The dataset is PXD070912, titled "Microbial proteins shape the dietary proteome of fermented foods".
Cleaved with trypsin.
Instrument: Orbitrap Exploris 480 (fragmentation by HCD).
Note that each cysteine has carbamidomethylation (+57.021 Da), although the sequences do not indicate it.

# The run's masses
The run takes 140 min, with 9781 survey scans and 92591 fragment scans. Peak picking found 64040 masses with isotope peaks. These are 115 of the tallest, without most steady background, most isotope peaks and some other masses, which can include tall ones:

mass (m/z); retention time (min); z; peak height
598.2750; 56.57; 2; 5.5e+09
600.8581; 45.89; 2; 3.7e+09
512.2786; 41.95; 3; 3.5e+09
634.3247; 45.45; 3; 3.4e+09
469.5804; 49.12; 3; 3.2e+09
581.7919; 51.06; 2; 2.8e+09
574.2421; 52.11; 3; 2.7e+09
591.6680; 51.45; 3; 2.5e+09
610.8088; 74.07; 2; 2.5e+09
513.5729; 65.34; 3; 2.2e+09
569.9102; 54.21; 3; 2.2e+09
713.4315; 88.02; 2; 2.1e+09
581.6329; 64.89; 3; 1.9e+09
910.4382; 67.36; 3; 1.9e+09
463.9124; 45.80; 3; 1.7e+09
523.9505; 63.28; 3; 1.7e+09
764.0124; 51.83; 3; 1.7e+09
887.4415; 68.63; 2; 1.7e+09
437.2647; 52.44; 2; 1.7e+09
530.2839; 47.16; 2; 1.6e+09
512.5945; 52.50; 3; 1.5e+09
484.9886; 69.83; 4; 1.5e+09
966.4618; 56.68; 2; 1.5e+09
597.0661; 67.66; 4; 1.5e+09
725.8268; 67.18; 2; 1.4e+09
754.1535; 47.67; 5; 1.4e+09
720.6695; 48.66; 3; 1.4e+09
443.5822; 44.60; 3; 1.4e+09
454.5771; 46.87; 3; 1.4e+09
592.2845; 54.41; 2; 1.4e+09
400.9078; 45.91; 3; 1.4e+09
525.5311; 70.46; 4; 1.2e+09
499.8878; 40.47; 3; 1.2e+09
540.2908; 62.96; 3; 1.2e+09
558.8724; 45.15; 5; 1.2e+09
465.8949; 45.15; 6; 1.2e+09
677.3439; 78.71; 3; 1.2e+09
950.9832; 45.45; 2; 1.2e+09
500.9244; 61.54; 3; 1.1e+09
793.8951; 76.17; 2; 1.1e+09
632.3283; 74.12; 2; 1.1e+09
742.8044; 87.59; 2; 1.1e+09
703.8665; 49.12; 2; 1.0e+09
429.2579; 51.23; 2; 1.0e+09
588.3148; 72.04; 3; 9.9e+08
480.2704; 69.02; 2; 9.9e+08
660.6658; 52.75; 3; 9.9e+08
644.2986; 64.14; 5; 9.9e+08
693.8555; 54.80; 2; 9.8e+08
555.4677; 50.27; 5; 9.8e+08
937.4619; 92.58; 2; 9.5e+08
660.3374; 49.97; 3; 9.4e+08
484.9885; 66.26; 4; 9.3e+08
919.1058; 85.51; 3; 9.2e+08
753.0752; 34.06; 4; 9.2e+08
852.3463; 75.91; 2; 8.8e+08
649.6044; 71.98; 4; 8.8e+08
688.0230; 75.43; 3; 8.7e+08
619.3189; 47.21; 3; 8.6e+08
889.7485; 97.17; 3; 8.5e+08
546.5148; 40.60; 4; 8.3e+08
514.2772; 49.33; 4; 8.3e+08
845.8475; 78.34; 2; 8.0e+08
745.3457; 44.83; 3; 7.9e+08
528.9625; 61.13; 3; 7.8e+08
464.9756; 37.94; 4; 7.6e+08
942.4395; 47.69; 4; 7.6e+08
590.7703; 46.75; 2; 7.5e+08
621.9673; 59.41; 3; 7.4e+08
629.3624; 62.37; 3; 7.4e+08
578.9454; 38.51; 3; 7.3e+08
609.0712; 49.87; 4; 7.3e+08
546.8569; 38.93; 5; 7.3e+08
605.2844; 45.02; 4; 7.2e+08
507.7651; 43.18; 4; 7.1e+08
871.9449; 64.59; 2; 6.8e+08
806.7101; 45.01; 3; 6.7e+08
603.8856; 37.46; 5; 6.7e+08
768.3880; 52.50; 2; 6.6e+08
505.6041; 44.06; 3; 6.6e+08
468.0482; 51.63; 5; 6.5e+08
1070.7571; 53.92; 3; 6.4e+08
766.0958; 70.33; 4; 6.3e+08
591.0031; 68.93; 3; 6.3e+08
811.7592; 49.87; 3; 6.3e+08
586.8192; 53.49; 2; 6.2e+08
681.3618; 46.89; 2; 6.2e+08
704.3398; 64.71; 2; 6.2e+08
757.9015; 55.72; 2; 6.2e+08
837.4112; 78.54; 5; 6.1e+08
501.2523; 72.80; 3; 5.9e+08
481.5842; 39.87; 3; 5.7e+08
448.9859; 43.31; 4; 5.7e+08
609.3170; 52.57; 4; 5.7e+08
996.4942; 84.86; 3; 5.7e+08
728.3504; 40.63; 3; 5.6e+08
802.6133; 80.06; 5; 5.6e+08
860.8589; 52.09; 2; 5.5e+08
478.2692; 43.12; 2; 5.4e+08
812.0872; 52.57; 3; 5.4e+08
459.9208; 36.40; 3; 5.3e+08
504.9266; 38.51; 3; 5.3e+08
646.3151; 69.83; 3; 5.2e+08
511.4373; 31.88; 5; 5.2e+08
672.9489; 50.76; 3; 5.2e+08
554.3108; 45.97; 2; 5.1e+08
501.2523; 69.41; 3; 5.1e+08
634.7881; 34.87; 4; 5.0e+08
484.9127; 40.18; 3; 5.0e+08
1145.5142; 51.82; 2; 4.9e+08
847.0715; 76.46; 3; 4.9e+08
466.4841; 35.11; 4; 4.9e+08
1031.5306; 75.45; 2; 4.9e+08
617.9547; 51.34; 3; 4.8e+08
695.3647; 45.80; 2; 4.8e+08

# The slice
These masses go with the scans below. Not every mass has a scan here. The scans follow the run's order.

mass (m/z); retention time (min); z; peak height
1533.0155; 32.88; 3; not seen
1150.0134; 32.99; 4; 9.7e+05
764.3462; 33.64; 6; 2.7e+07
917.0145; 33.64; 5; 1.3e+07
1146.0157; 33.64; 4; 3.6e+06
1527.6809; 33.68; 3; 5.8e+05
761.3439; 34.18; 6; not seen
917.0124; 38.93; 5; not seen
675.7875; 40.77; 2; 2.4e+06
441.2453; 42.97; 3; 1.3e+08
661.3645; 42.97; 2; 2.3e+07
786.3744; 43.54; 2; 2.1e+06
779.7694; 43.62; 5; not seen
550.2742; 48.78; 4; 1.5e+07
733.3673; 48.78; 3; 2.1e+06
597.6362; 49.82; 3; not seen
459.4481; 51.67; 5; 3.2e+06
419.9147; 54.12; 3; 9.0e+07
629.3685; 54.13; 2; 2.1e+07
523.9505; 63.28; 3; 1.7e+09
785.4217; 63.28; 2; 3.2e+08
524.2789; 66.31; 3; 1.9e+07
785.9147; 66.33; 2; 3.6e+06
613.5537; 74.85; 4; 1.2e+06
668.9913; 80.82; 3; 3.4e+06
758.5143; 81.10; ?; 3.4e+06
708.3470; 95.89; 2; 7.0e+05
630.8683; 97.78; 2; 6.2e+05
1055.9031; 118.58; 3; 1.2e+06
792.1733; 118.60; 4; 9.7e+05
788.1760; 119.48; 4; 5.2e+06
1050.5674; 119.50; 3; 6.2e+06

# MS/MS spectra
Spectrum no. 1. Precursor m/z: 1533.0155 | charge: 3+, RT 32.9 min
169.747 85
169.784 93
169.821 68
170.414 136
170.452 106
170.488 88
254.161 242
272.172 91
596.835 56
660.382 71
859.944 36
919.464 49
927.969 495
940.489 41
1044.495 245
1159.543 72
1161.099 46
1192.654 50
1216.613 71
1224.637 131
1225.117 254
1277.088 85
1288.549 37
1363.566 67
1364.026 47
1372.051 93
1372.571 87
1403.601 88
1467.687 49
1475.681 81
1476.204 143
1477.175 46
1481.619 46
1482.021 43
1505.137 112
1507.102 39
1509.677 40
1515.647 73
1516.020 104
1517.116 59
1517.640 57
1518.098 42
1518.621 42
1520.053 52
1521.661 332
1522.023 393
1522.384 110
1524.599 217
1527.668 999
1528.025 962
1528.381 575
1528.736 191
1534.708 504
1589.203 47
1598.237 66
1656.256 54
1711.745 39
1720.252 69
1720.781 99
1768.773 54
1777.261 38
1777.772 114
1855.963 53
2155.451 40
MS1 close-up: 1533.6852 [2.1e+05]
Best candidate: RPSHGKHEDDEDEDEEEDQPRPDHP[+15.9949]PQRPSRPEQQEPR (very low); else RPSHGKHEDDEDEDEEEDQPRPDHPP[+15.9949]QRPSRPEQQEPR (very low); else RPSHGKHEDDEDEDEEEDQPRPDHPPQRP[+15.9949]SRPEQQEPR (very low); else RPSHGKHEDDEDEDEEEDQPRPDHPPQRPSRP[+15.9949]EQQEPR (very low)
Too few site-determining ions to place the modification firmly.
Assignments, taking the likeliest candidate: 272.172 -> y2 | 927.969 -> y15(2+) | 1224.637 -> y20(2+) | 1475.681 -> y24(2+) | 1777.261 -> y29(2+) | 254.161 -> b2 | 1044.495 -> b9 | 1159.543 -> b10 | 1288.549 -> b11 | 1403.601 -> b12 | 1372.051 -> b23(2+) | 919.464 -> y15-NH3(2+) | 1589.203 -> y26-NH3(2+) | 1768.773 -> y29-NH3(2+) | 1363.566 -> b23-NH3(2+) | 1777.772 -> y29(2+) isotope

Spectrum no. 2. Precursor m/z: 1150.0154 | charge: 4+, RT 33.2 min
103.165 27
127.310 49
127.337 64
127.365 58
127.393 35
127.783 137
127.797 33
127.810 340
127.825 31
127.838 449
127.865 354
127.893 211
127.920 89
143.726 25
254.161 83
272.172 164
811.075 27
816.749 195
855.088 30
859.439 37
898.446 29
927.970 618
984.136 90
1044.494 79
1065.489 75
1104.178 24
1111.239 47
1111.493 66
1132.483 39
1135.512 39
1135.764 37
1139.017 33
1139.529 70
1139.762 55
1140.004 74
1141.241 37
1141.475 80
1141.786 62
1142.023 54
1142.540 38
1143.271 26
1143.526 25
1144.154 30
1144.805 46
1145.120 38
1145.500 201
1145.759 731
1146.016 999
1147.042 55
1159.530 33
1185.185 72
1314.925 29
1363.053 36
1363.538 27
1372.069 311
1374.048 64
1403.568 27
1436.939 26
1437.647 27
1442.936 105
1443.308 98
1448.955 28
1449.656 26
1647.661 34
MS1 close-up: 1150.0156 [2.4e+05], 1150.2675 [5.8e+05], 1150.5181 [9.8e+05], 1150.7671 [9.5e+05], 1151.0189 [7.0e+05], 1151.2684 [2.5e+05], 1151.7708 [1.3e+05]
Best candidate: RPSHGKHEDDEDEDEEEDQPRPDHPPQRPSRP[+15.9949]EQQEPR (very low); else RPSHGKHEDDEDEDEEEDQPRPDHPPQRP[+15.9949]SRPEQQEPR (very low); else RPSHGKHEDDEDEDEEEDQPRPDHP[+15.9949]PQRPSRPEQQEPR (very low); else RPSHGKHEDDEDEDEEEDQPRPDHPP[+15.9949]QRPSRPEQQEPR (very low)
Too few site-determining ions to place the modification firmly.
Assignments, taking the likeliest candidate: 272.172 -> y2 | 1142.540 -> y9 | 859.439 -> y14(2+) | 927.970 -> y15(2+) | 816.749 -> y20(3+) | 855.088 -> y21(3+) | 984.136 -> y24(3+) | 1065.489 -> y26(3+) | 1185.185 -> y29(3+) | 254.161 -> b2 | 1044.494 -> b9 | 1159.530 -> b10 | 1647.661 -> b14 | 1372.069 -> b23(2+) | 1363.053 -> b23-H2O(2+) | 1363.538 -> b23-NH3(2+) | 1145.500 -> parent-H2O(4+) | 1145.759 -> parent-NH3(4+) | 1146.016 -> parent-NH3(4+) isotope

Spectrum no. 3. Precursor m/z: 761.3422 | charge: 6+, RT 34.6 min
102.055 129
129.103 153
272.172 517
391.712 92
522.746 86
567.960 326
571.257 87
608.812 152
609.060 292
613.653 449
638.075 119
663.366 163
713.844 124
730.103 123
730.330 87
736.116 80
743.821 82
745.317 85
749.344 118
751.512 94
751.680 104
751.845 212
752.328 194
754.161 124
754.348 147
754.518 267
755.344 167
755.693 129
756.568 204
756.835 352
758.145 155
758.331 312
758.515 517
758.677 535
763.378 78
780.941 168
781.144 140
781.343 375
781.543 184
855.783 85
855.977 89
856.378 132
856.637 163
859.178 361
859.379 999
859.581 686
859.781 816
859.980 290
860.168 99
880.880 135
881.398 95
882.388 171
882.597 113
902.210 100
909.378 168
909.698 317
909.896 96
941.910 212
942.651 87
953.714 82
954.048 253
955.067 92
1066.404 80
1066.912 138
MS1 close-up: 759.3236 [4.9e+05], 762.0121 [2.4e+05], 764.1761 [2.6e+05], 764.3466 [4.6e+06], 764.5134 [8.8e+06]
Best candidate: no peptide assigned

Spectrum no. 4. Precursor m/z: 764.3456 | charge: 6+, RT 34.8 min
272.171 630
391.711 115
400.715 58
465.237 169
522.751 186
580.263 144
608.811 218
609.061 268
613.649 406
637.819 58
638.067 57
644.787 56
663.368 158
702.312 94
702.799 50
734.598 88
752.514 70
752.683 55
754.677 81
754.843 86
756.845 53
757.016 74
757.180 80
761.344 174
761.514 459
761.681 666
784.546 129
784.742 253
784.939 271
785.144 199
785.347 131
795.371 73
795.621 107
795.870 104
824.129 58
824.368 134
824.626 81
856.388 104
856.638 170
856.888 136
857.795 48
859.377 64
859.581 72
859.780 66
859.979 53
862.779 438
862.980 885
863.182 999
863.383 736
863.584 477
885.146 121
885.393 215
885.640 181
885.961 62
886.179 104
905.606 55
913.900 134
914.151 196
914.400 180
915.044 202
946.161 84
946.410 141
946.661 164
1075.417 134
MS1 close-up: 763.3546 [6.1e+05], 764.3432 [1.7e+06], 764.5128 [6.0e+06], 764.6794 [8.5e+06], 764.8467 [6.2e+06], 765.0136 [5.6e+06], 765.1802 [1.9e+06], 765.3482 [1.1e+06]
Best candidate: RPSHGKHEDDEDEDEEEDQPRPDHPPQRPSRPEQQEPR (high)
Assignments: 272.171 -> y2 | 613.649 -> y15(3+) | 663.368 -> b6 | 400.715 -> b7(2+) | 465.237 -> b8(2+) | 522.751 -> b9(2+) | 580.263 -> b10(2+) | 644.787 -> b11(2+) | 1075.417 -> b18(2+) | 915.044 -> b23(3+) | 391.711 -> b7-H2O(2+) | 761.344 -> parent-H2O(6+) | 761.514 -> parent-NH3(6+) | 761.681 -> parent-NH3(6+) isotope

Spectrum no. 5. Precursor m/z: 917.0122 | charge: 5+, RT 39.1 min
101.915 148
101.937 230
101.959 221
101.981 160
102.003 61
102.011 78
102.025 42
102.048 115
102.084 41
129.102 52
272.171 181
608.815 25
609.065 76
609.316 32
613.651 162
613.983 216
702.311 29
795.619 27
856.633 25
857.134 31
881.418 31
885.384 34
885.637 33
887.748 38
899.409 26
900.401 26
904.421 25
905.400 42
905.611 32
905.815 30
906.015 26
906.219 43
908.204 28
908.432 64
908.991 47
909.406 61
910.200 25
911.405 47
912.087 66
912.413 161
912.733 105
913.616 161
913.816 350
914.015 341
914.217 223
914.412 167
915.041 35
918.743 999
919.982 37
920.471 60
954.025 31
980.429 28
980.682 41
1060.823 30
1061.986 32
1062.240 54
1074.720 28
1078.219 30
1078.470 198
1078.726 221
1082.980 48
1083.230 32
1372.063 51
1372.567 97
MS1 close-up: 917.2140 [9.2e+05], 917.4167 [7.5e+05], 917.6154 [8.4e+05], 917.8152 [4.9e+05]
Same neutral mass as scan 4, at another charge, but 4 min later. Recurring here: scan 4's b23(3+), y2 and y15(3+).
Best candidate: RPSHGKHEDDEDEDEEEDQPRPDHPPQRPSRPEQQEPR (low)
Assignments: 272.171 -> y2 | 919.982 -> y15(2+) | 613.651 -> y15(3+) | 702.311 -> b12(2+) | 1372.063 -> b23(2+) | 915.041 -> b23(3+) | 913.616 -> parent-NH3(5+) | 613.983 -> y15(3+) isotope | 913.816 -> parent-NH3(5+) isotope | 914.015 -> parent-NH3(5+) 2nd isotope | 914.217 -> parent-NH3(5+) 3rd isotope | 1372.567 -> b23(2+) isotope

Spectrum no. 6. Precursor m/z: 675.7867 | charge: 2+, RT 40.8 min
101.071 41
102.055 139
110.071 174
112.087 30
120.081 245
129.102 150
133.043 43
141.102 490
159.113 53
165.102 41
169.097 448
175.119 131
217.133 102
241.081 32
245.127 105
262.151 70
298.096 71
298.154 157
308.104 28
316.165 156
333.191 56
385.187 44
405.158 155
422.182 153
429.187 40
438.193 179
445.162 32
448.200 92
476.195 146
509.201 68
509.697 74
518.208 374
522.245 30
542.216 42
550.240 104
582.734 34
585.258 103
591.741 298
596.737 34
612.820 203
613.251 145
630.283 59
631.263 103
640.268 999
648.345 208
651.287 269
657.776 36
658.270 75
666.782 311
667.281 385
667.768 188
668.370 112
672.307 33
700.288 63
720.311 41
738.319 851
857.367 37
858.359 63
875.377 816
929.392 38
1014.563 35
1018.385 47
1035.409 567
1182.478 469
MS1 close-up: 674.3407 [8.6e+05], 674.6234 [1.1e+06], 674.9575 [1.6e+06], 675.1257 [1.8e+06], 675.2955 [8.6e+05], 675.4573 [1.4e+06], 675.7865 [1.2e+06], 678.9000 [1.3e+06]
Best candidate: APFCHSTQCSR (very high)
Assignments: 175.119 -> y1 | 262.151 -> y2 | 422.182 -> y3 | 550.240 -> y4 | 651.287 -> y5 | 738.319 -> y6 | 875.377 -> y7 | 438.193 -> y7(2+) | 1035.409 -> y8 | 518.208 -> y8(2+) | 1182.478 -> y9 | 591.741 -> y9(2+) | 640.268 -> y10(2+) | 169.097 -> b2 | 316.165 -> b3 | 476.195 -> b4 | 613.251 -> b5 | 700.288 -> b6 | 929.392 -> b8 | 245.127 -> y2-NH3 | 405.158 -> y3-NH3 | 720.311 -> y6-H2O | 857.367 -> y7-H2O | 858.359 -> y7-NH3 | 429.187 -> y7-H2O(2+) | 1018.385 -> y8-NH3 | 509.201 -> y8-H2O(2+) | 509.697 -> y8-NH3(2+) | 582.734 -> y9-H2O(2+) | 631.263 -> y10-H2O(2+) | 298.154 -> b3-H2O | 141.102 -> a2 | 448.200 -> a4 | 585.258 -> a5 | 666.782 -> parent-H2O(2+) | 298.096 -> int(CH) | 308.104 -> int(FC) | 445.162 -> int(FCH) | 542.216 -> int(PFCH) | 101.071 -> immonium Q | 110.071 -> immonium H | 112.087 -> immonium R-NH3 | 120.081 -> immonium F | 133.043 -> immonium C(cam) | 667.281 -> parent-H2O(2+) isotope

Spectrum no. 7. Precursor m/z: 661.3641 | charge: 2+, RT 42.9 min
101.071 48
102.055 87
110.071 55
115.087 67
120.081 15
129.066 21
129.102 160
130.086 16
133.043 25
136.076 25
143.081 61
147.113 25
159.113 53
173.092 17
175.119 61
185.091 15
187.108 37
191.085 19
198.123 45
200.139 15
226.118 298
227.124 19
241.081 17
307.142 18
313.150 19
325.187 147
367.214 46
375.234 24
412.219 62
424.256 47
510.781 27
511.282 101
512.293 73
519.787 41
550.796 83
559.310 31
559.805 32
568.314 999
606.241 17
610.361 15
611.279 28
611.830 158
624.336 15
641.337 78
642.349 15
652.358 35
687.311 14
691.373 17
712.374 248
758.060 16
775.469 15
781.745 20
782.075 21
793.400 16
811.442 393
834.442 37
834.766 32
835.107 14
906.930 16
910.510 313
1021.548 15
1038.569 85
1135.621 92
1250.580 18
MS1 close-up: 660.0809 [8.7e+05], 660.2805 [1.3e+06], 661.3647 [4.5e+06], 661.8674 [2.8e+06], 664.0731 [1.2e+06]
Best candidate: VSPQVVAEHTVR (very high)
Assignments: 175.119 -> y1 | 375.234 -> y3 | 512.293 -> y4 | 641.337 -> y5 | 712.374 -> y6 | 811.442 -> y7 | 910.510 -> y8 | 1038.569 -> y9 | 519.787 -> y9(2+) | 1135.621 -> y10 | 568.314 -> y10(2+) | 611.830 -> y11(2+) | 187.108 -> b2 | 412.219 -> b4 | 511.282 -> b5 | 610.361 -> b6 | 1021.548 -> y9-NH3 | 510.781 -> y9-H2O(2+) | 559.310 -> y10-H2O(2+) | 559.805 -> y10-NH3(2+) | 159.113 -> a2 | 652.358 -> parent-H2O(2+) | 185.091 -> int(SP) | 198.123 -> int(PQ-CO) | 226.118 -> int(PQ) | 313.150 -> int(SPQ) | 325.187 -> int(PQV) | 424.256 -> int(PQVV) | 624.336 -> int(PQVVAE) | 101.071 -> immonium Q | 102.055 -> immonium E | 110.071 -> immonium H

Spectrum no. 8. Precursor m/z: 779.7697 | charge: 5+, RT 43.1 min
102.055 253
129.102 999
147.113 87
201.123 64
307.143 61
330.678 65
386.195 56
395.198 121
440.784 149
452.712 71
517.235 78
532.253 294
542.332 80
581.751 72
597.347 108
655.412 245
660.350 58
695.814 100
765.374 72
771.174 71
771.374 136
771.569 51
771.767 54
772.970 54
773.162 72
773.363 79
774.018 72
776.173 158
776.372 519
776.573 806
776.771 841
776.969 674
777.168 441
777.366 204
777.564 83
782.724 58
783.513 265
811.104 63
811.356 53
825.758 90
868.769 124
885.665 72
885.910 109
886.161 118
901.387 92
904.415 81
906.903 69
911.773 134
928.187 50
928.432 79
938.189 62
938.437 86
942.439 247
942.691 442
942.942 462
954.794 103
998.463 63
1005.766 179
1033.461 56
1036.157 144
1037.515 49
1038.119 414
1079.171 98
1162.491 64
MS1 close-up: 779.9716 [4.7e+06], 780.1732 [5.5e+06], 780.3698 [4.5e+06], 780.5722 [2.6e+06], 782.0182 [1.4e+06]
Best candidate: KGGLSVIKPPTDEQQQRPQEEEEEEEDEKPQCK (very high)
Assignments: 147.113 -> y1 | 307.143 -> y2 | 532.253 -> y4 | 660.350 -> y5 | 330.678 -> y5(2+) | 395.198 -> y6(2+) | 904.415 -> y7 | 452.712 -> y7(2+) | 1033.461 -> y8 | 517.235 -> y8(2+) | 1162.491 -> y9 | 581.751 -> y9(2+) | 901.387 -> y21(3+) | 1005.766 -> y24(3+) | 1038.119 -> y25(3+) | 542.332 -> b6 | 655.412 -> b7 | 783.513 -> b8 | 440.784 -> b9(2+) | 597.347 -> b12(2+) | 825.758 -> b22(3+) | 868.769 -> b23(3+) | 911.773 -> b24(3+) | 954.794 -> b25(3+) | 1036.157 -> b27(3+) | 1079.171 -> b28(3+) | 129.102 -> y1-H2O | 771.374 -> y6-H2O | 386.195 -> y6-H2O(2+) | 776.173 -> parent-H2O(5+) | 776.372 -> parent-NH3(5+) | 102.055 -> immonium E | 776.573 -> parent-NH3(5+) isotope | 776.771 -> parent-NH3(5+) 2nd isotope | 776.969 -> parent-NH3(5+) 3rd isotope

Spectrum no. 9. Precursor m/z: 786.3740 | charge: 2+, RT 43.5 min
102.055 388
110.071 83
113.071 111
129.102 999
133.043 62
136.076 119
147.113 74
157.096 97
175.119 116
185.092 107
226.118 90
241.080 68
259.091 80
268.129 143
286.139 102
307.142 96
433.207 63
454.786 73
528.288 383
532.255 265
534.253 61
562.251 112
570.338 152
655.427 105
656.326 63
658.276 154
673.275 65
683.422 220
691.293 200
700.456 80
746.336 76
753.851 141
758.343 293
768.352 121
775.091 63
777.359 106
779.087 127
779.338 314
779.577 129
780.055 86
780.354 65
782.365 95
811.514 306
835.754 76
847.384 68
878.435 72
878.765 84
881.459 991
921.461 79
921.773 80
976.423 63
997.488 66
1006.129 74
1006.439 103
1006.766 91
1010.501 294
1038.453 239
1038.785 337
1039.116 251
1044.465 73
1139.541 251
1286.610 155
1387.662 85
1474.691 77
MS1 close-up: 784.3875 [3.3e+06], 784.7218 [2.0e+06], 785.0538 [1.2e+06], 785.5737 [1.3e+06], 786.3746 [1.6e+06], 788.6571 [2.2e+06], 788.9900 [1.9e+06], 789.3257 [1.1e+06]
Best candidate: PSTFEEPQQPQQR (very high)
Assignments: 175.119 -> y1 | 528.288 -> y4 | 881.459 -> y7 | 1010.501 -> y8 | 1139.541 -> y9 | 1286.610 -> y10 | 1387.662 -> y11 | 1474.691 -> y12 | 185.092 -> b2 | 286.139 -> b3 | 433.207 -> b4 | 562.251 -> b5 | 691.293 -> b6 | 1044.465 -> b9 | 268.129 -> b3-H2O | 157.096 -> a2 | 534.253 -> a5 | 102.055 -> immonium E

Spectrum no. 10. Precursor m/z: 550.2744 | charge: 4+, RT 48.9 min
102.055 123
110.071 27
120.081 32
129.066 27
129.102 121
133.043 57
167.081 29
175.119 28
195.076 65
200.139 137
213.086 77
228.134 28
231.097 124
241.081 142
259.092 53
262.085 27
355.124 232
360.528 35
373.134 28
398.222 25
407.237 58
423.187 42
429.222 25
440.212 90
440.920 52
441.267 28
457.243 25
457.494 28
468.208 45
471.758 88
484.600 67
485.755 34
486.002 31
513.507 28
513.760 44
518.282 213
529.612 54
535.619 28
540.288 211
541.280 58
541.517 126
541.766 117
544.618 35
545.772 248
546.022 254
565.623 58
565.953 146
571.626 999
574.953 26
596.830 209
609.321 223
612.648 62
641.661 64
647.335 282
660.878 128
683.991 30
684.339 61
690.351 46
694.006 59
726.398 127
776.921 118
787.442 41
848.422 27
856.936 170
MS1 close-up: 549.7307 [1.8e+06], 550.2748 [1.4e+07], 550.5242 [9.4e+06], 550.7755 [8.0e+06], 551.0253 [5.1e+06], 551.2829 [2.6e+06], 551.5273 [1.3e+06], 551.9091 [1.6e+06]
Best candidate: EENICTMKLHENIARPSR (very high)
Assignments: 175.119 -> y1 | 407.237 -> y7(2+) | 471.758 -> y8(2+) | 540.288 -> y9(2+) | 360.528 -> y9(3+) | 596.830 -> y10(2+) | 398.222 -> y10(3+) | 660.878 -> y11(2+) | 440.920 -> y11(3+) | 726.398 -> y12(2+) | 484.600 -> y12(3+) | 776.921 -> y13(2+) | 518.282 -> y13(3+) | 856.936 -> y14(2+) | 571.626 -> y14(3+) | 609.321 -> y15(3+) | 457.243 -> y15(4+) | 647.335 -> y16(3+) | 485.755 -> y16(4+) | 690.351 -> y17(3+) | 259.092 -> b2 | 373.134 -> b3 | 848.422 -> y14-NH3(2+) | 241.081 -> b2-H2O | 355.124 -> b3-H2O | 468.208 -> b4-H2O | 102.055 -> a1 | 231.097 -> a2 | 545.772 -> parent-H2O(4+) | 546.022 -> parent-NH3(4+) | 200.139 -> int(NI-CO) | 228.134 -> int(NI) | 262.085 -> int(CT) | 110.071 -> immonium H | 133.043 -> immonium C(cam) | 457.494 -> y15(4+) isotope | 486.002 -> y16(4+) isotope

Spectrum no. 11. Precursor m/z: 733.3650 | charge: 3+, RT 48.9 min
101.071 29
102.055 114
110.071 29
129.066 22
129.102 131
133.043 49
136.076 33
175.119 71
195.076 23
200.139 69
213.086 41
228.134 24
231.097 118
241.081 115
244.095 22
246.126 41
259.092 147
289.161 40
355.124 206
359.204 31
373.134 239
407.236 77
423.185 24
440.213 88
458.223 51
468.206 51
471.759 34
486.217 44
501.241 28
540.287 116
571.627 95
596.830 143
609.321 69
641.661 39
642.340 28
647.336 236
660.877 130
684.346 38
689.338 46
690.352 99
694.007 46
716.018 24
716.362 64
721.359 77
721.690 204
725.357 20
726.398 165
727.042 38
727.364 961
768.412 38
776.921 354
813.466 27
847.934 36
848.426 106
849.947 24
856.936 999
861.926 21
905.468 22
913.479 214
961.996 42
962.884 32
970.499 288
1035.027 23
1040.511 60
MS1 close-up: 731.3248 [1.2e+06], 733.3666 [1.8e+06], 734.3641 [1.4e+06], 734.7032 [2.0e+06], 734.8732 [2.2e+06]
The same neutral mass as scan 10, in a different charge state and at about the same time. Shared peaks include scan 10's y10(2+), y11(2+), y12(2+), y13(2+), y14(2+), y15(3+), y16(3+) and y17(3+).
Best candidate: EENICTMKLHENIARPSR (very high)
Assignments: 175.119 -> y1 | 359.204 -> y3 | 813.466 -> y7 | 407.236 -> y7(2+) | 471.759 -> y8(2+) | 540.287 -> y9(2+) | 596.830 -> y10(2+) | 660.877 -> y11(2+) | 726.398 -> y12(2+) | 776.921 -> y13(2+) | 856.936 -> y14(2+) | 913.479 -> y15(2+) | 609.321 -> y15(3+) | 970.499 -> y16(2+) | 647.336 -> y16(3+) | 1035.027 -> y17(2+) | 690.352 -> y17(3+) | 259.092 -> b2 | 373.134 -> b3 | 486.217 -> b4 | 768.412 -> y13-NH3(2+) | 847.934 -> y14-H2O(2+) | 848.426 -> y14-NH3(2+) | 241.081 -> b2-H2O | 355.124 -> b3-H2O | 468.206 -> b4-H2O | 102.055 -> a1 | 231.097 -> a2 | 458.223 -> a4 | 727.364 -> parent-H2O(3+) | 200.139 -> int(NI-CO) | 228.134 -> int(NI) | 110.071 -> immonium H | 133.043 -> immonium C(cam)

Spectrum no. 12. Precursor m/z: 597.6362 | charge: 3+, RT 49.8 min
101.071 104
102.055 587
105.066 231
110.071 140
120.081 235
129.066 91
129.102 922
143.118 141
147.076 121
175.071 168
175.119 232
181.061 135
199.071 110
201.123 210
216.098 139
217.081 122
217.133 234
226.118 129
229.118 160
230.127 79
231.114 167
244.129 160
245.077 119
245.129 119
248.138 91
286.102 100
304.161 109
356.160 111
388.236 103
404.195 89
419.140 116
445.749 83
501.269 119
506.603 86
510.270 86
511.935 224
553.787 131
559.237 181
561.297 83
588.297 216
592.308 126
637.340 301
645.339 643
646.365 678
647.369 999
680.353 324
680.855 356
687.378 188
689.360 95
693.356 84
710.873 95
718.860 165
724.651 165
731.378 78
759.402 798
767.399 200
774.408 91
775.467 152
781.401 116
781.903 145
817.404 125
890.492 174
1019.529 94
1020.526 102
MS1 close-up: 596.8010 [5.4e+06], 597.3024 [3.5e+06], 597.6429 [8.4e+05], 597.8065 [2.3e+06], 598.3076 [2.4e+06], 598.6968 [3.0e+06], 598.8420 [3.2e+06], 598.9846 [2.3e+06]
Best candidate: VETTPFDGQ[+0.9840]KPGTSGLR (moderate)
Assignments: 175.119 -> y1 | 687.378 -> y7 | 501.269 -> y10(2+) | 680.855 -> y13(2+) | 731.378 -> y14(2+) | 781.903 -> y15(2+) | 229.118 -> b2 | 201.123 -> a2 | 102.055 -> immonium E | 120.081 -> immonium F

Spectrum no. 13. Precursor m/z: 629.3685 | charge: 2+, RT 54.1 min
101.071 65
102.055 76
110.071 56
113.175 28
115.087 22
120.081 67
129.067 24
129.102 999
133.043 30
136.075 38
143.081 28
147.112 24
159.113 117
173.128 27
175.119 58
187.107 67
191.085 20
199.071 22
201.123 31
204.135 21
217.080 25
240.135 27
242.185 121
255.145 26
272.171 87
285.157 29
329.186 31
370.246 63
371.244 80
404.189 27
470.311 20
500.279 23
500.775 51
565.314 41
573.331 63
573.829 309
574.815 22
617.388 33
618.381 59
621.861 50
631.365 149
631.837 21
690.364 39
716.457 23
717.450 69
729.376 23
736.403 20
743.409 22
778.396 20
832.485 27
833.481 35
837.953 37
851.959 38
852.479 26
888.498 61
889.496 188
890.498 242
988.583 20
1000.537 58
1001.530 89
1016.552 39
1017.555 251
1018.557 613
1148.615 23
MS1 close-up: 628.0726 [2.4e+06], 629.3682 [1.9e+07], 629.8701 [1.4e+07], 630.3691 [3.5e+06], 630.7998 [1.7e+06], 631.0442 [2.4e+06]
Best candidate: IKQGDVFVVPR (high)
Assignments: 175.119 -> y1 | 272.171 -> y2 | 371.244 -> y3 | 470.311 -> y4 | 617.388 -> y5 | 716.457 -> y6 | 888.498 -> y8 | 1016.552 -> y9 | 242.185 -> b2 | 370.246 -> b3 | 255.145 -> y2-NH3 | 101.071 -> immonium Q | 120.081 -> immonium F

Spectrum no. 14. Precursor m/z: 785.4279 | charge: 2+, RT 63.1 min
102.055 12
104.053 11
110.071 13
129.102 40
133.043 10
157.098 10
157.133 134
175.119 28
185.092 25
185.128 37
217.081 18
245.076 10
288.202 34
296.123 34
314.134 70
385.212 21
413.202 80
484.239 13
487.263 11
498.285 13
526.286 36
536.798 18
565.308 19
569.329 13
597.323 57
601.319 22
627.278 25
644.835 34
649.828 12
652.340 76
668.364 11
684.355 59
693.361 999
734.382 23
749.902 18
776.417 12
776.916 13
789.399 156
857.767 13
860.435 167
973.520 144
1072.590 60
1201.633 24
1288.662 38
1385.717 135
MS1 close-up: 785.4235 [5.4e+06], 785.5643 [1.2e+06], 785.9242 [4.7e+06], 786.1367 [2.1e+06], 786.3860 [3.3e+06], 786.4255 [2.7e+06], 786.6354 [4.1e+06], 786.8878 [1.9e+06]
Best candidate: AIPSEVLAHSYNLR (high)
Assignments: 175.119 -> y1 | 288.202 -> y2 | 565.308 -> y4 | 652.340 -> y5 | 789.399 -> y6 | 860.435 -> y7 | 973.520 -> y8 | 487.263 -> y8(2+) | 1072.590 -> y9 | 536.798 -> y9(2+) | 1201.633 -> y10 | 601.319 -> y10(2+) | 1288.662 -> y11 | 644.835 -> y11(2+) | 1385.717 -> y12 | 693.361 -> y12(2+) | 749.902 -> y13(2+) | 185.128 -> b2 | 597.323 -> b6 | 684.355 -> y12-H2O(2+) | 157.133 -> a2 | 569.329 -> a6 | 776.417 -> parent-H2O(2+) | 157.098 -> int(PS-CO) | 185.092 -> int(PS) | 217.081 -> int(SE) | 296.123 -> int(PSE-H2O) | 314.134 -> int(PSE) | 413.202 -> int(PSEV) | 526.286 -> int(PSEVL) | 102.055 -> immonium E | 110.071 -> immonium H | 776.916 -> parent-H2O(2+) isotope

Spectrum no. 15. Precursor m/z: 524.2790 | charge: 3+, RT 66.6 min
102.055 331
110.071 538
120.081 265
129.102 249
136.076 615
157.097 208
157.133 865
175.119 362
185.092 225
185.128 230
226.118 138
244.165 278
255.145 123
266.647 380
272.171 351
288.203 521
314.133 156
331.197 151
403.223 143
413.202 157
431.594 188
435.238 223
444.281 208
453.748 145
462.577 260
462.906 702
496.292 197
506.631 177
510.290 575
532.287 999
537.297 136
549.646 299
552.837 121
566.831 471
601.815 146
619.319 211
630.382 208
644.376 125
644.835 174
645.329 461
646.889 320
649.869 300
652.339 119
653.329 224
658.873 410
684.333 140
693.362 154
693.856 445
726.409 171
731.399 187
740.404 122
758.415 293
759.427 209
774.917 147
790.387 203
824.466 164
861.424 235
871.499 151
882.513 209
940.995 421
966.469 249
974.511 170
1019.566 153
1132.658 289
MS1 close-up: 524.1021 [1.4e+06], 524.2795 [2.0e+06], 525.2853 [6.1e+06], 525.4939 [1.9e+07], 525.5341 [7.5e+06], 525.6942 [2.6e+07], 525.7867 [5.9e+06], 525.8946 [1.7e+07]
Compared with scan 14, this peptide measures about 0.97 Da heavier. The peaks in common include scan 14's b2, y1 and y2. Moved by the same mass, divided by the ion's charge: scan 14's y5 to 653.329, y6 to 790.387, y7 to 861.424, y8 to 974.511, y9(2+) to 537.297.
Best candidate: AIPSEVLAHSYN[+0.9840]LR (very high)
Assignments: 175.119 -> y1 | 288.203 -> y2 | 403.223 -> y3 | 653.329 -> y5 | 790.387 -> y6 | 861.424 -> y7 | 974.511 -> y8 | 537.297 -> y9(2+) | 601.815 -> y10(2+) | 645.329 -> y11(2+) | 693.856 -> y12(2+) | 462.906 -> y12(3+) | 185.128 -> b2 | 157.133 -> a2 | 314.133 -> int(PSE) | 413.202 -> int(PSEV) | 102.055 -> immonium E | 110.071 -> immonium H | 136.076 -> immonium Y

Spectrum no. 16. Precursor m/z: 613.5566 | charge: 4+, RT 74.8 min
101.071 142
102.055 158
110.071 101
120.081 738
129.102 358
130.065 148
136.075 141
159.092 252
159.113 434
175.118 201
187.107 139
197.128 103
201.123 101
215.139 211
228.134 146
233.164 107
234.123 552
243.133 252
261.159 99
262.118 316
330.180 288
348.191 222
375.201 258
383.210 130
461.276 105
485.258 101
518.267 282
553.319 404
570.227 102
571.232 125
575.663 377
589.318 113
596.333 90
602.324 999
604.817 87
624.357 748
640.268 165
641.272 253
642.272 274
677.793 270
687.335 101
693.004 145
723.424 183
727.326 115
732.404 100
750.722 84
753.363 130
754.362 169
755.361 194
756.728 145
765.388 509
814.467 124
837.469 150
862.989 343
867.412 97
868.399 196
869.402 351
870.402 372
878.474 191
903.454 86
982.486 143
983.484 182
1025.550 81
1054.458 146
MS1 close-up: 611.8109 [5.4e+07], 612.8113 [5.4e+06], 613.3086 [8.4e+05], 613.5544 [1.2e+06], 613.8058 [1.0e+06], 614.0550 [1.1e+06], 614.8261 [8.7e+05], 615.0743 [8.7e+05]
Best candidate: NFLPGYHQAVN[+0.9840]GEWNVAGIAHR (low); else NFLPGYHQAVNGEWNVAGIAHR at M+1 (very low)
The extra dalton could be deamidation or an isotope peak.
Assignments, taking the likeliest candidate: 175.118 -> y1 | 383.210 -> y3 | 553.319 -> y5 | 624.357 -> y6 | 723.424 -> y7 | 837.469 -> y8 | 693.004 -> y19(3+) | 262.118 -> b2 | 375.201 -> b3 | 234.123 -> a2 | 228.134 -> int(VAG) | 101.071 -> immonium Q | 102.055 -> immonium E | 110.071 -> immonium H | 120.081 -> immonium F | 136.075 -> immonium Y | 159.092 -> immonium W

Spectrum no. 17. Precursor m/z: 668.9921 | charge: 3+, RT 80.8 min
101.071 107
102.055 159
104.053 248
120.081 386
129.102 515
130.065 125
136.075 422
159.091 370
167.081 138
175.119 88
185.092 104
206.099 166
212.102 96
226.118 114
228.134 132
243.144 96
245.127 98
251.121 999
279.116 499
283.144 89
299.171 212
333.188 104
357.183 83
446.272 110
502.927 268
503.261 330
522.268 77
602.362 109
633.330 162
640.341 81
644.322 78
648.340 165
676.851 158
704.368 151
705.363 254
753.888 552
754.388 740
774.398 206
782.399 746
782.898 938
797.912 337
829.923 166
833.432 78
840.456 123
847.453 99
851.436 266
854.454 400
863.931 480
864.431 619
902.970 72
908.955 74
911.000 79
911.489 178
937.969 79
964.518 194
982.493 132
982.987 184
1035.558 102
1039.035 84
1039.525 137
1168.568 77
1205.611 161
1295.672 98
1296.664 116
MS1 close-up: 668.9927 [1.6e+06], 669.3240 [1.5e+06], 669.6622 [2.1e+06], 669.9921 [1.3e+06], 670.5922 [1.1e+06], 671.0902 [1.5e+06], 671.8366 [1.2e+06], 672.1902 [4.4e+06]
Best candidate: MFYGPGGPYALFAGKDASR (very high)
Assignments: 175.119 -> y1 | 333.188 -> y3 | 633.330 -> y6 | 704.368 -> y7 | 851.436 -> y8 | 964.518 -> y9 | 1035.558 -> y10 | 1295.672 -> y12 | 648.340 -> y12(2+) | 676.851 -> y13(2+) | 705.363 -> y14(2+) | 753.888 -> y15(2+) | 782.399 -> y16(2+) | 863.931 -> y17(2+) | 279.116 -> b2 | 245.127 -> y2-NH3 | 833.432 -> y8-H2O | 251.121 -> a2 | 212.102 -> int(GPG) | 104.053 -> immonium M | 120.081 -> immonium F | 136.075 -> immonium Y | 754.388 -> y15(2+) isotope | 782.898 -> y16(2+) isotope | 864.431 -> y17(2+) isotope | 1296.664 -> y12 isotope
Looks chimeric with: LNALKPDNRIESEGGLIETWNPNNKPFQCAGVALSR, 6+, precursor 669.01. Ions: 228.134 -> b2 | 299.171 -> b3 | 446.272 -> y4 | 602.362 -> y6 | 1205.611 -> y11

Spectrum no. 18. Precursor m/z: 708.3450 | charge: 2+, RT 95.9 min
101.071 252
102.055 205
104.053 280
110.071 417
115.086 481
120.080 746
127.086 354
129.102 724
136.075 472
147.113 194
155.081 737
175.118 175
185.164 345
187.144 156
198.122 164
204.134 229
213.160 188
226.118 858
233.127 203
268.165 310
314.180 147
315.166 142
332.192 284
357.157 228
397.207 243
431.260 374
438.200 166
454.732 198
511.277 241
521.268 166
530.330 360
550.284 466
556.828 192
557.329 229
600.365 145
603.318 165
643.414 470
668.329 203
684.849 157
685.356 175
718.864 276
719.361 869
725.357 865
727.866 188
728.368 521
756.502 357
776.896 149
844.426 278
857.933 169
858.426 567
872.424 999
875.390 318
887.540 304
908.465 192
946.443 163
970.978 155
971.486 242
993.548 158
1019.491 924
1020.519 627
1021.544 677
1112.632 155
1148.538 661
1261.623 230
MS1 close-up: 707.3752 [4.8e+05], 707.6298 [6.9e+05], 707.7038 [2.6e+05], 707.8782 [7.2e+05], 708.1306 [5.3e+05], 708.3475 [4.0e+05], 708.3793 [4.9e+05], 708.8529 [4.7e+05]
Best candidate: GPLEFFGFSTSAR (high)
Assignments: 175.118 -> y1 | 521.268 -> y5 | 668.329 -> y6 | 725.357 -> y7 | 872.424 -> y8 | 1019.491 -> y9 | 1148.538 -> y10 | 1261.623 -> y11 | 155.081 -> b2 | 268.165 -> b3 | 397.207 -> b4 | 127.086 -> a2 | 102.055 -> immonium E | 120.080 -> immonium F

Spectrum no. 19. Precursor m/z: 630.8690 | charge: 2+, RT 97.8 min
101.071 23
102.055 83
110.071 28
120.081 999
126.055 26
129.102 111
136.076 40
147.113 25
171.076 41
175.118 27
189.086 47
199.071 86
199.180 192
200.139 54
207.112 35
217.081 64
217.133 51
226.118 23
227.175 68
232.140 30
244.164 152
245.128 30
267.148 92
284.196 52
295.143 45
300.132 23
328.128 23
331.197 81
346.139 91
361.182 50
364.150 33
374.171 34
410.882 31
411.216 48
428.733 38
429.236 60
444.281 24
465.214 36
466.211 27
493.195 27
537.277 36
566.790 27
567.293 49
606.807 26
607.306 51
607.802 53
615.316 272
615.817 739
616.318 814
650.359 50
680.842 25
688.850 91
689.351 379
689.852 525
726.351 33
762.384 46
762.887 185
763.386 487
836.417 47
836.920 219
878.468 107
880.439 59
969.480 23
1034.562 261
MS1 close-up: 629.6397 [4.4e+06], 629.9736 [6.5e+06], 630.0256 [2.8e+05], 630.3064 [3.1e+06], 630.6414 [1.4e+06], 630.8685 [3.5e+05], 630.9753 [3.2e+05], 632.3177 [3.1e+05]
Best candidate: IIGVDLLTNRF (low)
Assignments: 537.277 -> y4 | 650.359 -> y5 | 878.468 -> y7 | 1034.562 -> y9 | 227.175 -> b2 | 284.196 -> b3 | 199.180 -> a2 | 120.081 -> immonium F

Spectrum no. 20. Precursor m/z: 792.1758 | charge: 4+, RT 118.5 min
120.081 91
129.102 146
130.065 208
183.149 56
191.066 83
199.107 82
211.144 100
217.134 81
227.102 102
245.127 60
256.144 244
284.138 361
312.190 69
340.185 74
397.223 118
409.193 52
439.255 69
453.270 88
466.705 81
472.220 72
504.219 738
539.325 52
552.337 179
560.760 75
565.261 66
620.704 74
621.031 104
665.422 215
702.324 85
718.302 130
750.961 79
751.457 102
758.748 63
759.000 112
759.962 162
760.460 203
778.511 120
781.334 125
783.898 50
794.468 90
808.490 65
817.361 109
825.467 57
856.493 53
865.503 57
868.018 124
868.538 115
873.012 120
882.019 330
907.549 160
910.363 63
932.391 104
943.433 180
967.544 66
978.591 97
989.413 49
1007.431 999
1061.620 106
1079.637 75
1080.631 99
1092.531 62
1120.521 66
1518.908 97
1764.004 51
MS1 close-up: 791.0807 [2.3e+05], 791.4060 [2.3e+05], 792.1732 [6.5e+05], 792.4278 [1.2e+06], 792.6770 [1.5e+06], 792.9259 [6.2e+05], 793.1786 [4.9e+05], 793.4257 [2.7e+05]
Best candidate: IPIEVLLEATKPTLPFPWLPETDM[+15.9949]KVDG (very high)
Assignments: 191.066 -> y2 | 565.261 -> y5 | 781.334 -> y7 | 1007.431 -> y9 | 504.219 -> y9(2+) | 1120.521 -> y10 | 560.760 -> y10(2+) | 702.324 -> y12(2+) | 211.144 -> b2 | 453.270 -> b4 | 552.337 -> b5 | 665.422 -> b6 | 778.511 -> b7 | 907.549 -> b8 | 978.591 -> b9 | 1079.637 -> b10 | 1518.908 -> b14 | 759.962 -> b14(2+) | 808.490 -> b15(2+) | 882.019 -> b16(2+) | 943.433 -> y9-CH4SO | 989.413 -> y9-H2O | 472.220 -> y9-CH4SO(2+) | 1061.620 -> b10-H2O | 750.961 -> b14-H2O(2+) | 751.457 -> b14-NH3(2+) | 873.012 -> b16-H2O(2+) | 183.149 -> a2 | 199.107 -> int(PT) | 217.134 -> int(PF-CO) | 227.102 -> int(PE) | 245.127 -> int(PF) | 256.144 -> int(PW-CO) | 284.138 -> int(PW) | 312.190 -> int(PTL) | 340.185 -> int(PIE) | 397.223 -> int(PWL) | 439.255 -> int(PIEV) | 718.302 -> int(PETDM[+15.9949]K) | 120.081 -> immonium F | 760.460 -> b14(2+) isotope | 1080.631 -> b10 isotope

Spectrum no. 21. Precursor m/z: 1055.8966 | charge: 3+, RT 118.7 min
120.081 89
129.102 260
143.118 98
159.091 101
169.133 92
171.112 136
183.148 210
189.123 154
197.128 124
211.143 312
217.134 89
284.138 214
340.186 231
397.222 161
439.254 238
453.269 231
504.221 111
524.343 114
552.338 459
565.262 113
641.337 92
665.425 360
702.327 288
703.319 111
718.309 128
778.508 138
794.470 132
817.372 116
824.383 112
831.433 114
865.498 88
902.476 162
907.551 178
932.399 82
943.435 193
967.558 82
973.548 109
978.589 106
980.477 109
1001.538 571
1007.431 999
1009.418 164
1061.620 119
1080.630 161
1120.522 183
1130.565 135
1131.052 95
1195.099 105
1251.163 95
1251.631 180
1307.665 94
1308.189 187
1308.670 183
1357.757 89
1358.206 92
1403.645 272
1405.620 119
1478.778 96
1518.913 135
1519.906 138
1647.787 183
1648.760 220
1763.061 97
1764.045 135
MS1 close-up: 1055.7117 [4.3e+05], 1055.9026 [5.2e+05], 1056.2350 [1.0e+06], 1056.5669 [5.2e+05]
The same neutral mass as scan 20, in a different charge state and at about the same time. Recurring here: that scan's b8, b9, b14, y5, y9, y9(2+), y10 and y12(2+).
Best candidate: IPIEVLLEATKPTLPFPWLPETDM[+15.9949]KVDG (high)
Assignments: 565.262 -> y5 | 1007.431 -> y9 | 504.221 -> y9(2+) | 1120.522 -> y10 | 1403.645 -> y12 | 702.327 -> y12(2+) | 1647.787 -> y14 | 824.383 -> y14(2+) | 1307.665 -> y23(2+) | 211.143 -> b2 | 453.269 -> b4 | 552.338 -> b5 | 665.425 -> b6 | 778.508 -> b7 | 907.551 -> b8 | 978.589 -> b9 | 1518.913 -> b14 | 1763.061 -> b16 | 943.435 -> y9-CH4SO | 1061.620 -> b10-H2O | 183.148 -> a2 | 524.343 -> a5 | 284.138 -> int(PW) | 340.186 -> int(PIE) | 397.222 -> int(PWL) | 439.254 -> int(PIEV) | 718.309 -> int(PETDM[+15.9949]K) | 120.081 -> immonium F | 159.091 -> immonium W | 1519.906 -> b14 isotope

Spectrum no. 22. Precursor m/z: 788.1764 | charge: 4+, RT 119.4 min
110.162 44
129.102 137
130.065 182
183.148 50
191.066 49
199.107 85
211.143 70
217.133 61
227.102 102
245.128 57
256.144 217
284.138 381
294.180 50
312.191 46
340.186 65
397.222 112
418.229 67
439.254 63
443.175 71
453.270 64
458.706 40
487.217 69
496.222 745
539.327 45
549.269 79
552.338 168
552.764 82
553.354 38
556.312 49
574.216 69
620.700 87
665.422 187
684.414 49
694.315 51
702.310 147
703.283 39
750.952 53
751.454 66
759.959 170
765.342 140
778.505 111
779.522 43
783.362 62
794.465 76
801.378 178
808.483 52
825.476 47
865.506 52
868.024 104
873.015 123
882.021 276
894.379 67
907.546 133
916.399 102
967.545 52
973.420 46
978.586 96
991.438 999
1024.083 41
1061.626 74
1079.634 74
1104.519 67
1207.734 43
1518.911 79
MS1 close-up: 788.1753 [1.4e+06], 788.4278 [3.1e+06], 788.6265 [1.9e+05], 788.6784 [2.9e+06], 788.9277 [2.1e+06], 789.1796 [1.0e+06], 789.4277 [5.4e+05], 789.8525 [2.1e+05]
Relative to scan 21, the neutral mass is about 15.99 Da lighter. Recurring here: scan 21's b2, b4, b5, b6, b7, b8, b9 and b14. Shifted by that mass, divided by the ion's charge: scan 21's y5 to 549.269, y9 to 991.438, y9(2+) to 496.222, y10 to 1104.519.
Best candidate: IPIEVLLEATKPTLPFPWLPETDMKVDG (very high)
Assignments: 191.066 -> y2 | 418.229 -> y4 | 549.269 -> y5 | 765.342 -> y7 | 894.379 -> y8 | 991.438 -> y9 | 496.222 -> y9(2+) | 1104.519 -> y10 | 552.764 -> y10(2+) | 211.143 -> b2 | 453.270 -> b4 | 552.338 -> b5 | 665.422 -> b6 | 778.505 -> b7 | 907.546 -> b8 | 978.586 -> b9 | 1079.634 -> b10 | 1207.734 -> b11 | 1518.911 -> b14 | 759.959 -> b14(2+) | 808.483 -> b15(2+) | 882.021 -> b16(2+) | 973.420 -> y9-H2O | 487.217 -> y9-H2O(2+) | 1061.626 -> b10-H2O | 750.952 -> b14-H2O(2+) | 873.015 -> b16-H2O(2+) | 183.148 -> a2 | 199.107 -> int(PT) | 217.133 -> int(PF-CO) | 227.102 -> int(PE) | 245.128 -> int(PF) | 256.144 -> int(PW-CO) | 284.138 -> int(PW) | 294.180 -> int(PTL-H2O) | 312.191 -> int(PTL) | 340.186 -> int(PIE) | 397.222 -> int(PWL) | 439.254 -> int(PIEV) | 443.175 -> int(PETD) | 556.312 -> int(PTLPF) | 574.216 -> int(PETDM) | 702.310 -> int(PETDMK) | 751.454 -> b14-H2O(2+) isotope

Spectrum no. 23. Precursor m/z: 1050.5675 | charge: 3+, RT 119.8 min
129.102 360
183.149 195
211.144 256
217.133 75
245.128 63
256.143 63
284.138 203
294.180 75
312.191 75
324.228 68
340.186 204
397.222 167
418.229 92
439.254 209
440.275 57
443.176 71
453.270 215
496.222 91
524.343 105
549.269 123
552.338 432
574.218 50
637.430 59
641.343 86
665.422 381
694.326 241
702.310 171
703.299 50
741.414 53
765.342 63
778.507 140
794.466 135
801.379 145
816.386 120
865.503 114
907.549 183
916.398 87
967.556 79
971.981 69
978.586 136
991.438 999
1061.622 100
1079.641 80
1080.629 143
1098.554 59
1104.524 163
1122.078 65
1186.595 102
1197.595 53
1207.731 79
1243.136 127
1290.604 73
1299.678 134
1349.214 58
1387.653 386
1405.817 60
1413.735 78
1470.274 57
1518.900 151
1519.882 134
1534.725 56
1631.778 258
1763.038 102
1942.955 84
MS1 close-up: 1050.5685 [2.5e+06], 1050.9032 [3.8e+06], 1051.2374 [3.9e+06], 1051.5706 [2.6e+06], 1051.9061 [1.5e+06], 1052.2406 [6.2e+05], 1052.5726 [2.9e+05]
Same neutral mass as scan 22, in a different charge state and at about the same time. Shared peaks include that scan's b11, b14, y4, y5, y7, y9, y9(2+) and y10.
Best candidate: IPIEVLLEATKPTLPFPWLPETDMKVDG (very high)
Assignments: 418.229 -> y4 | 549.269 -> y5 | 765.342 -> y7 | 991.438 -> y9 | 496.222 -> y9(2+) | 1104.524 -> y10 | 1290.604 -> y11 | 1387.653 -> y12 | 694.326 -> y12(2+) | 1534.725 -> y13 | 1631.778 -> y14 | 816.386 -> y14(2+) | 1942.955 -> y17 | 971.981 -> y17(2+) | 1122.078 -> y20(2+) | 1186.595 -> y21(2+) | 1243.136 -> y22(2+) | 1299.678 -> y23(2+) | 1349.214 -> y24(2+) | 1413.735 -> y25(2+) | 1470.274 -> y26(2+) | 211.144 -> b2 | 324.228 -> b3 | 453.270 -> b4 | 552.338 -> b5 | 665.422 -> b6 | 778.507 -> b7 | 907.549 -> b8 | 978.586 -> b9 | 1079.641 -> b10 | 1207.731 -> b11 | 1405.817 -> b13 | 1518.900 -> b14 | 1763.038 -> b16 | 1061.622 -> b10-H2O | 183.149 -> a2 | 524.343 -> a5 | 637.430 -> a6 | 217.133 -> int(PF-CO) | 245.128 -> int(PF) | 256.143 -> int(PW-CO) | 284.138 -> int(PW) | 294.180 -> int(PTL-H2O) | 312.191 -> int(PTL) | 340.186 -> int(PIE) | 397.222 -> int(PWL) | 439.254 -> int(PIEV) | 443.176 -> int(PETD) | 574.218 -> int(PETDM) | 641.343 -> int(PFPWL) | 702.310 -> int(PETDMK)

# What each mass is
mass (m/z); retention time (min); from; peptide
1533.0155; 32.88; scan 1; RPSHGKHEDDEDEDEEEDQPRPDHP[+15.9949]PQRPSRPEQQEPR (only a guess)
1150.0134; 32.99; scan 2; RPSHGKHEDDEDEDEEEDQPRPDHPPQRPSRP[+15.9949]EQQEPR (only a guess)
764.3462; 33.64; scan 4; RPSHGKHEDDEDEDEEEDQPRPDHPPQRPSRPEQQEPR
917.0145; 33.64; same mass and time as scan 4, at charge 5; RPSHGKHEDDEDEDEEEDQPRPDHPPQRPSRPEQQEPR
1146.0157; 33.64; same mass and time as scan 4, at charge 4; RPSHGKHEDDEDEDEEEDQPRPDHPPQRPSRPEQQEPR
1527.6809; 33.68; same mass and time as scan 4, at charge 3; RPSHGKHEDDEDEDEEEDQPRPDHPPQRPSRPEQQEPR
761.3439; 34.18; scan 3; not assigned
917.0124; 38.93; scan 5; RPSHGKHEDDEDEDEEEDQPRPDHPPQRPSRPEQQEPR (uncertain)
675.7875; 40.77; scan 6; APFCHSTQCSR
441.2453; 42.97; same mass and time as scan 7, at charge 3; VSPQVVAEHTVR
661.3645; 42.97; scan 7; VSPQVVAEHTVR
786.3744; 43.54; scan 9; PSTFEEPQQPQQR
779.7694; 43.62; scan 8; KGGLSVIKPPTDEQQQRPQEEEEEEEDEKPQCK
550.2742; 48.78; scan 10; EENICTMKLHENIARPSR
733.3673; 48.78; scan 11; EENICTMKLHENIARPSR
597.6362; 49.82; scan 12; VETTPFDGQ[+0.9840]KPGTSGLR (uncertain)
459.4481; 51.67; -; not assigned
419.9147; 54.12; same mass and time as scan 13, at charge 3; IKQGDVFVVPR
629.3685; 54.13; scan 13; IKQGDVFVVPR
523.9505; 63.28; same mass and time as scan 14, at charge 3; AIPSEVLAHSYNLR
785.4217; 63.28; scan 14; AIPSEVLAHSYNLR
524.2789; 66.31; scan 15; AIPSEVLAHSYN[+0.9840]LR
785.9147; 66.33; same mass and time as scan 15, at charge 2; AIPSEVLAHSYN[+0.9840]LR
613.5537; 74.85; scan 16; NFLPGYHQAVN[+0.9840]GEWNVAGIAHR (only a guess)
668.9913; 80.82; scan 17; MFYGPGGPYALFAGKDASR
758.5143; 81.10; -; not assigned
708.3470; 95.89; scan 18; GPLEFFGFSTSAR
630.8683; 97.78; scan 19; IIGVDLLTNRF (uncertain)
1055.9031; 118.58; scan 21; IPIEVLLEATKPTLPFPWLPETDM[+15.9949]KVDG
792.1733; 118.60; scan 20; IPIEVLLEATKPTLPFPWLPETDM[+15.9949]KVDG
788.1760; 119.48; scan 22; IPIEVLLEATKPTLPFPWLPETDMKVDG
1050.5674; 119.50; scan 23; IPIEVLLEATKPTLPFPWLPETDMKVDG